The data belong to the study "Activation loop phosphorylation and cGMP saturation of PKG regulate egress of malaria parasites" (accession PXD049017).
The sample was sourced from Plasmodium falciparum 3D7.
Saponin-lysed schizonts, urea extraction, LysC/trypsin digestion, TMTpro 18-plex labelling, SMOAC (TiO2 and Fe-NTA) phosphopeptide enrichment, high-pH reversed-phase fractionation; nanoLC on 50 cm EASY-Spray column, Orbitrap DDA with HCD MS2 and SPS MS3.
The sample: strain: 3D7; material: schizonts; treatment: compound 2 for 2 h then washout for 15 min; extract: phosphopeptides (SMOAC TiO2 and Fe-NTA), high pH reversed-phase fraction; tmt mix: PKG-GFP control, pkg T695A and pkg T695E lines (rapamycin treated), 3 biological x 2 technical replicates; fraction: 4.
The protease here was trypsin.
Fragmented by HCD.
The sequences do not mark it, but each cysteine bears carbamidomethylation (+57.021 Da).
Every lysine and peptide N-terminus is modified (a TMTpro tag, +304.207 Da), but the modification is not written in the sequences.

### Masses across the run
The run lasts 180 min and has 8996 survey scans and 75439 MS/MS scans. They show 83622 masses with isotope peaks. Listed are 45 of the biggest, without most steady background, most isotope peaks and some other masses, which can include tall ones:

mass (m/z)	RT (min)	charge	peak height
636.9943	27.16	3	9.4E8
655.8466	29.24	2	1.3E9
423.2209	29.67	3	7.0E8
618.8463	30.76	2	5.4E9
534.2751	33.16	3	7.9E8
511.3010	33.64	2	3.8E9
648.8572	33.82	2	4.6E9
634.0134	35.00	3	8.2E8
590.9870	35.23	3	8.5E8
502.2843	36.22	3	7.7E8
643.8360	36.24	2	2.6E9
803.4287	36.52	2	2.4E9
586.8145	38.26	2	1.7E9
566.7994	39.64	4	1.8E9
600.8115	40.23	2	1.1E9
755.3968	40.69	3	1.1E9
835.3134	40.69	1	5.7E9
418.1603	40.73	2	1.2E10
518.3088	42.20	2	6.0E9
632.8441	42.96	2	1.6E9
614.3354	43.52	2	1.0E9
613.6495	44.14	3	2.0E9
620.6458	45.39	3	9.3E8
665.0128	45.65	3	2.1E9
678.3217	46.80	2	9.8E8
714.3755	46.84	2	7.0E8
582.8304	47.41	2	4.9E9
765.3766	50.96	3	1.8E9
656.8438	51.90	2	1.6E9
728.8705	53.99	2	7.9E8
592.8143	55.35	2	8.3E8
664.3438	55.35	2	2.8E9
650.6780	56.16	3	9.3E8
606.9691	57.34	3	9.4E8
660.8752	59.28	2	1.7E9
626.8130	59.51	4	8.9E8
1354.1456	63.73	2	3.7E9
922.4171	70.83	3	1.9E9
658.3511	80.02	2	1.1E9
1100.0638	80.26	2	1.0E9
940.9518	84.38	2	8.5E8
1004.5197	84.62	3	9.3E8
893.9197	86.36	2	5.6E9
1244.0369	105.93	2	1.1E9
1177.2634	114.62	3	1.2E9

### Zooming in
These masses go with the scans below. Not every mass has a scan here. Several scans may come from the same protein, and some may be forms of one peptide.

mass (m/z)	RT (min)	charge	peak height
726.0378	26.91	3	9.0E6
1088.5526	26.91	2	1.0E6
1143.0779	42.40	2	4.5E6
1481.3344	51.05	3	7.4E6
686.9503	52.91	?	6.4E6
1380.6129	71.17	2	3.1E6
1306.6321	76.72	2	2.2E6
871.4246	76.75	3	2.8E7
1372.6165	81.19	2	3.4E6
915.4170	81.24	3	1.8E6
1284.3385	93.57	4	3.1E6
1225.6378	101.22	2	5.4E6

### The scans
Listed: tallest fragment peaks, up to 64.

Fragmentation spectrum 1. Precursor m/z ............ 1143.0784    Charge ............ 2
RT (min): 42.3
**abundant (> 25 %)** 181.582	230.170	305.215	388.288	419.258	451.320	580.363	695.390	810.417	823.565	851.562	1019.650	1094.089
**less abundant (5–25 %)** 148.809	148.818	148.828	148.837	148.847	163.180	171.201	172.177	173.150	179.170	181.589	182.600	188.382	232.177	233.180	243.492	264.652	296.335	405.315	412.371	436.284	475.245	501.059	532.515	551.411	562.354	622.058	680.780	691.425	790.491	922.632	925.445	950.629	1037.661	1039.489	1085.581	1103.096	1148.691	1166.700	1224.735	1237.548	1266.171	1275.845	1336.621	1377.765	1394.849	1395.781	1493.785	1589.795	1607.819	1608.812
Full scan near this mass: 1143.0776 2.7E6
Peak annotations: 451.320 -> y1 +K, 580.363 -> y2 +E, 695.390 -> y3 +D, 810.417 -> y4 +D, 925.445 -> y5 +D, 1039.489 -> y6 +N, 419.258 -> b1 +N, 851.562 -> b2 +K, 950.629 -> b3 +V, 562.354 -> y2-H2O, 1237.548 -> y8-H3PO4, 1336.621 -> y9-H3PO4, 1019.650 -> b4-H3PO4, 1148.691 -> b5-H3PO4, 1377.765 -> b7-H3PO4, 1607.819 -> b9-H3PO4, 823.565 -> a2, 922.632 -> a3, 1094.089 -> precursor-H3PO4++, 305.215 -> whole tag, 1608.812 -> b9-H3PO4 iso1
Top hit: NKVS(+79.97)ENDDDEK 99%

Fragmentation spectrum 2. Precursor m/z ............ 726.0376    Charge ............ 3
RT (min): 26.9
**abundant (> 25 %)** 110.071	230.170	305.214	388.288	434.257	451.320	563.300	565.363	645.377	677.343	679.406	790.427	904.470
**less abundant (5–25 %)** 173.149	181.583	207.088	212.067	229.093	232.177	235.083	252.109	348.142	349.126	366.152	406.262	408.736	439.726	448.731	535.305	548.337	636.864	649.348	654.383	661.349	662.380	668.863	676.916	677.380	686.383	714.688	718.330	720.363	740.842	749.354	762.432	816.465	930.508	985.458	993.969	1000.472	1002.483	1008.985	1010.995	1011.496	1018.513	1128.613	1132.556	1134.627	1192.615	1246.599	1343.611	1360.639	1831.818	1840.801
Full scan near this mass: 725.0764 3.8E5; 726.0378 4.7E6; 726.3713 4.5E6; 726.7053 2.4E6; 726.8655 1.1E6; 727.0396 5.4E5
Peak annotations: 451.320 -> y1 +K, 565.363 -> y2 +N, 679.406 -> y3 +N, 816.465 -> y4 +H, 408.736 -> y4++, 930.508 -> y5 +N, 434.257 -> b1 +E, 563.300 -> b2 +E, 677.343 -> b3 +N, 790.427 -> b4 +I, 904.470 -> b5 +N, 1018.513 -> b6 +N, 1132.556 -> b7 +N, 1246.599 -> b8 +N, 1360.639 -> b9 +N, 749.354 -> b10++ +H, 548.337 -> y2-NH3, 662.380 -> y3-NH3, 1343.611 -> b9-NH3, 740.842 -> b10-NH3++, 406.262 -> a1, 535.305 -> a2, 649.348 -> a3, 762.432 -> a4, 720.363 -> precursor-NH3+++, 229.093 -> internal NN, 252.109 -> internal NH, 366.152 -> internal NNH, 110.071 -> imm(H), 305.214 -> whole tag
Top hit: EENINNNNNHNNK 99%

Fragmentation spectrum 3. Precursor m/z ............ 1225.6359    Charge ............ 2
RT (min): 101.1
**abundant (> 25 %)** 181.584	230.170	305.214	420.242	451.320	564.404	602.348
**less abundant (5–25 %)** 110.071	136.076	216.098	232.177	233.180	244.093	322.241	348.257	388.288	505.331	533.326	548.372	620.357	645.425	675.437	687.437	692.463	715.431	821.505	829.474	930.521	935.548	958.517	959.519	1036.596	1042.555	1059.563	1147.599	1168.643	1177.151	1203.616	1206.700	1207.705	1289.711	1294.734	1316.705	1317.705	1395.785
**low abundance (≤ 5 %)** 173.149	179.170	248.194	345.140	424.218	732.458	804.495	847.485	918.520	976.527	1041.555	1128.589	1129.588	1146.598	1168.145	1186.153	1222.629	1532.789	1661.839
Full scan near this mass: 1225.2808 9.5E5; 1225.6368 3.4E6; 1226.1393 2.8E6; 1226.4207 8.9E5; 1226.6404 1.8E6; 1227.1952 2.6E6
Peak annotations: 451.320 -> y1 +K, 564.404 -> y2 +L, 692.463 -> y3 +Q, 821.505 -> y4 +E, 935.548 -> y5 +N, 1036.596 -> y6 +T, 1206.700 -> y8 +GL, 420.242 -> b1 +D, 533.326 -> b2 +L, 620.357 -> b3 +S, 847.485 -> b5 +LN, 976.527 -> b6 +E, 675.437 -> y3-NH3, 918.520 -> y5-NH3, 602.348 -> b3-H2O, 715.431 -> b4-H2O, 829.474 -> b5-H2O, 958.517 -> b6-H2O, 1059.563 -> b7-H3PO4, 1146.598 -> b8-H3PO4, 1203.616 -> b9-H3PO4, 1316.705 -> b10-H3PO4, 505.331 -> a2, 216.098 -> internal TN, 244.093 -> internal NE, 345.140 -> internal TNE, 305.214 -> whole tag, 959.519 -> b6-H2O iso1, 1147.599 -> b8-H3PO4 iso1, 1207.705 -> y8 iso1, 1317.705 -> b10-H3PO4 iso1
Top hit: DLSLNET(+79.97)SGLTNEQLK 40%; else DLS(+79.97)LNETSGLTNEQLK 35%; else DLSLNETS(+79.97)GLTNEQLK 20%
Same sequence; the site is what is uncertain.

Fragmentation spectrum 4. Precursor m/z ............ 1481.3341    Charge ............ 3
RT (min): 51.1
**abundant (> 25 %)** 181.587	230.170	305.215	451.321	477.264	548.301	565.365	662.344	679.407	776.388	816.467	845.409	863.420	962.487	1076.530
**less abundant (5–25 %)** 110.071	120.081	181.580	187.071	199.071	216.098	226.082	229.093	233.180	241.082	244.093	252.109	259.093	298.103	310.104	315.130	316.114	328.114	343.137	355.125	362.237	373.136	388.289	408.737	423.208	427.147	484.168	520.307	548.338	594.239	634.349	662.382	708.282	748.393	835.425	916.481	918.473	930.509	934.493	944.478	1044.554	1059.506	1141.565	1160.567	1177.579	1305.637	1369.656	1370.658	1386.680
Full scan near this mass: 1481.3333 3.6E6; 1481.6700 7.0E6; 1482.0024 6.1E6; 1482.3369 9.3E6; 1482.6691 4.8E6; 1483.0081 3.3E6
Against scan 2, this peptide measures about 2265.89 Da heavier. Recurring here: that scan's y1, y2, y3, y4, y4++ and y5.
Peak annotations: 451.321 -> y1 +K, 565.365 -> y2 +N, 679.407 -> y3 +N, 816.467 -> y4 +H, 408.737 -> y4++, 930.509 -> y5 +N, 1044.554 -> y6 +N, 1386.680 -> y9 +NNN, 362.237 -> b1 +G, 477.264 -> b2 +D, 548.301 -> b3 +A, 662.344 -> b4 +N, 776.388 -> b5 +N, 863.420 -> b6 +S, 962.487 -> b7 +V, 1076.530 -> b8 +N, 1177.579 -> b9 +T, 1305.637 -> b10 +Q, 548.338 -> y2-NH3, 662.382 -> y3-NH3, 1141.565 -> y7-NH3, 1369.656 -> y9-NH3, 845.409 -> b6-H2O, 944.478 -> b7-H2O, 1059.506 -> b8-NH3, 520.307 -> a3, 634.349 -> a4, 748.393 -> a5, 835.425 -> a6, 934.493 -> a7, 187.071 -> internal DA, 216.098 -> internal NT, 226.082 -> internal NE-H2O, 229.093 -> internal NN, 241.082 -> internal EE-H2O, 244.093 -> internal NE, 252.109 -> internal NH, 259.093 -> internal EE, 298.103 -> internal EGE-H2O, 315.130 -> internal QEG, 316.114 -> internal EGE, 343.137 -> internal NNN, 355.125 -> internal NEE-H2O, 373.136 -> internal NEE, 110.071 -> imm(H), 120.081 -> imm(F), 305.215 -> whole tag, 1370.658 -> y9-NH3 iso1
Top hit: GDANNSVNTQEGEGEEESFSANEENINNNNNHNNK 99%

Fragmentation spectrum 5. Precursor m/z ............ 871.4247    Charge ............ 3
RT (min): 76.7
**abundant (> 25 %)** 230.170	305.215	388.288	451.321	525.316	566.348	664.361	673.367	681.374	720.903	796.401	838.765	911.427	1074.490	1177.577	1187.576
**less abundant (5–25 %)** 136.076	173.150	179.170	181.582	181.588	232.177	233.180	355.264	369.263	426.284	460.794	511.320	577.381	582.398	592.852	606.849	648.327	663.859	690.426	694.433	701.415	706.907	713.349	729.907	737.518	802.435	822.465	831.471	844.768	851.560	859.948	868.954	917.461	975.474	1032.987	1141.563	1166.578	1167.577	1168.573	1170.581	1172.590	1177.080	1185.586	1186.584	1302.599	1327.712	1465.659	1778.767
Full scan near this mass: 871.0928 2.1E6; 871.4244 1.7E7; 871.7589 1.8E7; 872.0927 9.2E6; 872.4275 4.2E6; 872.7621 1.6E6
Peak annotations: 451.321 -> y1 +K, 566.348 -> y2 +D, 681.374 -> y3 +D, 796.401 -> y4 +D, 911.427 -> y5 +D, 1074.490 -> y6 +Y, 1187.576 -> y7 +L, 1302.599 -> y8 +D, 1465.659 -> y9 +Y, 737.518 -> b1 +K, 369.263 -> b1++, 851.560 -> b2 +N, 426.284 -> b2++, 713.349 -> b6++, 460.794 -> b3-H3PO4++, 525.316 -> b4-H3PO4++, 606.849 -> b5-H3PO4++, 1327.712 -> b6-H3PO4, 664.361 -> b6-H3PO4++, 720.903 -> b7-H3PO4++, 802.435 -> b8-H3PO4++, 859.948 -> b9-H3PO4++, 917.461 -> b10-H3PO4++, 838.765 -> precursor-H3PO4+++, 136.076 -> imm(Y), 305.215 -> whole tag
Top hit: KNS(+79.97)EYDLYDDDDK 99%

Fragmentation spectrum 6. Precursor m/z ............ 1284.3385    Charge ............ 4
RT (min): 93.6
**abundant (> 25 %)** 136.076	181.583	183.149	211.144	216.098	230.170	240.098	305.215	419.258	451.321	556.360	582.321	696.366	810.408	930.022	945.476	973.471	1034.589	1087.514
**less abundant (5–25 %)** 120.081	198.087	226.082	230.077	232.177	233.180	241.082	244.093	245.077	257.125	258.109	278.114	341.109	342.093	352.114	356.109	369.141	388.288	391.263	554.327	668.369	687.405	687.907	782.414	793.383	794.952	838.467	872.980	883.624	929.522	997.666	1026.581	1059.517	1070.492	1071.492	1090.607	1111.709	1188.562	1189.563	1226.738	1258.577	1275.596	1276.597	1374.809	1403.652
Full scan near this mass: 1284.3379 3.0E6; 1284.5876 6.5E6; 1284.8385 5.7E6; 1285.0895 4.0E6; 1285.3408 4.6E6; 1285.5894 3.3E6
Peak annotations: 451.321 -> y1 +K, 883.624 -> y2 +K, 997.666 -> y3 +N, 1111.709 -> y4 +N, 556.360 -> y4++, 1226.738 -> y5 +D, 687.405 -> y6++ +F, 794.952 -> y8++ +SQ, 838.467 -> y9++ +S, 419.258 -> b1 +N, 582.321 -> b2 +Y, 696.366 -> b3 +N, 810.408 -> b4 +N, 973.471 -> b5 +Y, 1087.514 -> b6 +N, 1188.562 -> b7 +T, 1275.596 -> b8 +S, 1403.652 -> b9 +Q, 872.980 -> y10-H3PO4++, 929.522 -> y11-H3PO4++, 1034.589 -> y13-H3PO4++, 793.383 -> b4-NH3, 1070.492 -> b6-NH3, 1258.577 -> b8-NH3, 391.263 -> a1, 554.327 -> a2, 668.369 -> a3, 782.414 -> a4, 945.476 -> a5, 1059.517 -> a6, 183.149 -> internal PL-CO, 198.087 -> internal NT-H2O, 211.144 -> internal PL, 216.098 -> internal NT, 226.082 -> internal NE-H2O, 230.077 -> internal DN, 240.098 -> internal QE-H2O, 244.093 -> internal NE, 245.077 -> internal ED, 257.125 -> internal QQ, 258.109 -> internal QE, 278.114 -> internal YN, 120.081 -> imm(F), 136.076 -> imm(Y), 305.215 -> whole tag, 687.907 -> y6++ iso1, 930.022 -> y11-H3PO4++ iso1, 1071.492 -> b6-NH3 iso1, 1189.563 -> b7 iso1, 1276.597 -> b8 iso1
Top hit: NYNNYNTSQQEEDDNSFNENDEPLIS(+79.97)SSQFDNNKK 85%; else NYNNYNTSQQEEDDNSFNENDEPLISS(+79.97)SQFDNNKK 10%
Same sequence; the site is what is uncertain.

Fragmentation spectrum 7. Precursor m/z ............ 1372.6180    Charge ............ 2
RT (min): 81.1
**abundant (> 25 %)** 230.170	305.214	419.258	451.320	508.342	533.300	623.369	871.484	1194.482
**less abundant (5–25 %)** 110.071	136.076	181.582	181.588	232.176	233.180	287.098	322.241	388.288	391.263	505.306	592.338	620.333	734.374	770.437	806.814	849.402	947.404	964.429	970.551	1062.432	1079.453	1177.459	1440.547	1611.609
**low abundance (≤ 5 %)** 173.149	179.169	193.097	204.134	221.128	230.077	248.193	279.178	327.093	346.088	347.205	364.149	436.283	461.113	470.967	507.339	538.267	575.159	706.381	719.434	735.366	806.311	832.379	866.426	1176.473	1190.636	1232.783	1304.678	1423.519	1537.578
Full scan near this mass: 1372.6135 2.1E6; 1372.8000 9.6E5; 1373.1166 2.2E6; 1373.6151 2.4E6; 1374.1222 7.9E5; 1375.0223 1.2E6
Peak annotations: 451.320 -> y1 +K, 508.342 -> y2 +G, 623.369 -> y3 +D, 770.437 -> y4 +F, 871.484 -> y5 +T, 970.551 -> y6 +V, 1190.636 -> y8 +GY, 1304.678 -> y9 +N, 419.258 -> b1 +N, 533.300 -> b2 +N, 620.333 -> b3 +S, 734.374 -> b4 +N, 849.402 -> b5 +D, 964.429 -> b6 +D, 1079.453 -> b7 +D, 1194.482 -> b8 +D, 1440.547 -> b10 +MD, 1611.609 -> b12 +NG, 832.379 -> b5-NH3, 947.404 -> b6-NH3, 1062.432 -> b7-NH3, 1176.473 -> b8-H2O, 1177.459 -> b8-NH3, 1423.519 -> b10-NH3, 1537.578 -> b11-NH3, 391.263 -> a1, 505.306 -> a2, 592.338 -> a3, 706.381 -> a4, 230.077 -> internal ND, 287.098 -> internal DNG, 346.088 -> internal DDD, 364.149 -> internal TFD, 461.113 -> internal DDDD, 136.076 -> imm(Y), 305.214 -> whole tag
Top hit: NNSNDDDDMDNGYVTFDGK 99%

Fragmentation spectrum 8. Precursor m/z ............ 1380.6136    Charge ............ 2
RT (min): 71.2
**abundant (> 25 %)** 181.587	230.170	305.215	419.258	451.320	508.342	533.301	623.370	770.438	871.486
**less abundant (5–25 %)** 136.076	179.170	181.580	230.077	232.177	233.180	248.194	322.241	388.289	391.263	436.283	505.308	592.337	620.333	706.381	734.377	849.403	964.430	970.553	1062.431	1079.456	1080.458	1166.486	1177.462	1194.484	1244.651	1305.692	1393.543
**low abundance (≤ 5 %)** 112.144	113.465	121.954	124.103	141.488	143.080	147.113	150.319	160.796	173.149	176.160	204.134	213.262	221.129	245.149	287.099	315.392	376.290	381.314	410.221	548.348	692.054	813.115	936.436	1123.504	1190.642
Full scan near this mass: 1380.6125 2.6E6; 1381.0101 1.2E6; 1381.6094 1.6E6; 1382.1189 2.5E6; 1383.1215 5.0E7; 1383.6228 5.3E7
Relative to scan 7, this peptide measures about 15.99 Da heavier. Shared peaks include that scan's b8, y1, y2, y3, y4, y5, y6 and y8.
Peak annotations: 451.320 -> y1 +K, 508.342 -> y2 +G, 623.370 -> y3 +D, 770.438 -> y4 +F, 871.486 -> y5 +T, 970.553 -> y6 +V, 1190.642 -> y8 +GY, 419.258 -> b1 +N, 533.301 -> b2 +N, 620.333 -> b3 +S, 734.377 -> b4 +N, 849.403 -> b5 +D, 964.430 -> b6 +D, 1079.456 -> b7 +D, 1194.484 -> b8 +D, 1062.431 -> b7-NH3, 1177.462 -> b8-NH3, 391.263 -> a1, 505.308 -> a2, 592.337 -> a3, 706.381 -> a4, 936.436 -> a6, 1166.486 -> a8, 230.077 -> internal ND, 287.099 -> internal DNG, 136.076 -> imm(Y), 305.215 -> whole tag, 1080.458 -> b7 iso1
Top hit: NNSNDDDDM(+15.99)DNGYVTFDGK 99%

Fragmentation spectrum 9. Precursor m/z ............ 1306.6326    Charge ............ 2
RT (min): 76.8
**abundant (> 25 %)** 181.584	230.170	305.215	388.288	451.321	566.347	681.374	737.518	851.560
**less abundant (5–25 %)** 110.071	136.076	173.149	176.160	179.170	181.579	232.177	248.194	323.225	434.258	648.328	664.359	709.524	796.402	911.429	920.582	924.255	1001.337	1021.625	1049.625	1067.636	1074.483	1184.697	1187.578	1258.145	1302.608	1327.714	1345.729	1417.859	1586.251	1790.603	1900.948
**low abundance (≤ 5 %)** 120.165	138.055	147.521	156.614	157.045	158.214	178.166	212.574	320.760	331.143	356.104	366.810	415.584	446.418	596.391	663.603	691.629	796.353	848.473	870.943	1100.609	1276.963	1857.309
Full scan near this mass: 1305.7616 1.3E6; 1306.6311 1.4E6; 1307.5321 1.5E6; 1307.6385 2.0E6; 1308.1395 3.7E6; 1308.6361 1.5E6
Same neutral mass as scan 5, at another charge and at about the same time. Shared peaks include scan 5's y1, y2, y3, y4, y5, y6, y7 and y8.
Peak annotations: 451.321 -> y1 +K, 566.347 -> y2 +D, 681.374 -> y3 +D, 796.402 -> y4 +D, 911.429 -> y5 +D, 1074.483 -> y6 +Y, 1187.578 -> y7 +L, 1302.608 -> y8 +D, 737.518 -> b1 +K, 851.560 -> b2 +N, 920.582 -> b3-H3PO4, 1049.625 -> b4-H3PO4, 1327.714 -> b6-H3PO4, 709.524 -> a1, 136.076 -> imm(Y), 305.215 -> whole tag
Top hit: KNS(+79.97)EYDLYDDDDK 99%

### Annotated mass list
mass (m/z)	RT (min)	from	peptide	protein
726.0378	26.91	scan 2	EENINNNNNHNNK	Translocon component PTEX150 (Q8ILA1)
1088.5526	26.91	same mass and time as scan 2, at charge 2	EENINNNNNHNNK	Translocon component PTEX150 (Q8ILA1)
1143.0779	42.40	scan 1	NKVS(+79.97)ENDDDEK	Translocon component PTEX150 (Q8ILA1)
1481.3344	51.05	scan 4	GDANNSVNTQEGEGEEESFSANEENINNNNNHNNK	Translocon component PTEX150 (Q8ILA1)
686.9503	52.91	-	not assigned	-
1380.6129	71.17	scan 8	NNSNDDDDM(+15.99)DNGYVTFDGK	Translocon component PTEX150 (Q8ILA1)
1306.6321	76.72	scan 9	KNS(+79.97)EYDLYDDDDK	Translocon component PTEX150 (Q8ILA1)
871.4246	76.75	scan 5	KNS(+79.97)EYDLYDDDDK	Translocon component PTEX150 (Q8ILA1)
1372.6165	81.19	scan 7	NNSNDDDDMDNGYVTFDGK	Translocon component PTEX150 (Q8ILA1)
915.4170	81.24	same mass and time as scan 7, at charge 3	NNSNDDDDMDNGYVTFDGK	Translocon component PTEX150 (Q8ILA1)
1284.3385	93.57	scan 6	NYNNYNTSQQEEDDNSFNENDEPLIS(+79.97)SSQFDNNKK (site uncertain)	Translocon component PTEX150 (Q8ILA1)
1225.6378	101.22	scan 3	DLSLNET(+79.97)SGLTNEQLK (site uncertain)	Translocon component PTEX150 (Q8ILA1)

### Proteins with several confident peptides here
- Scans 1, 2, 3, 4, 5, 6, 7, 8 and 9: 7 peptides of Translocon component PTEX150 (PF3D7_1436300, Q8ILA1). These scans cover residues 474-543, 713-728, 815-827 and 938-967 of its 993 residues.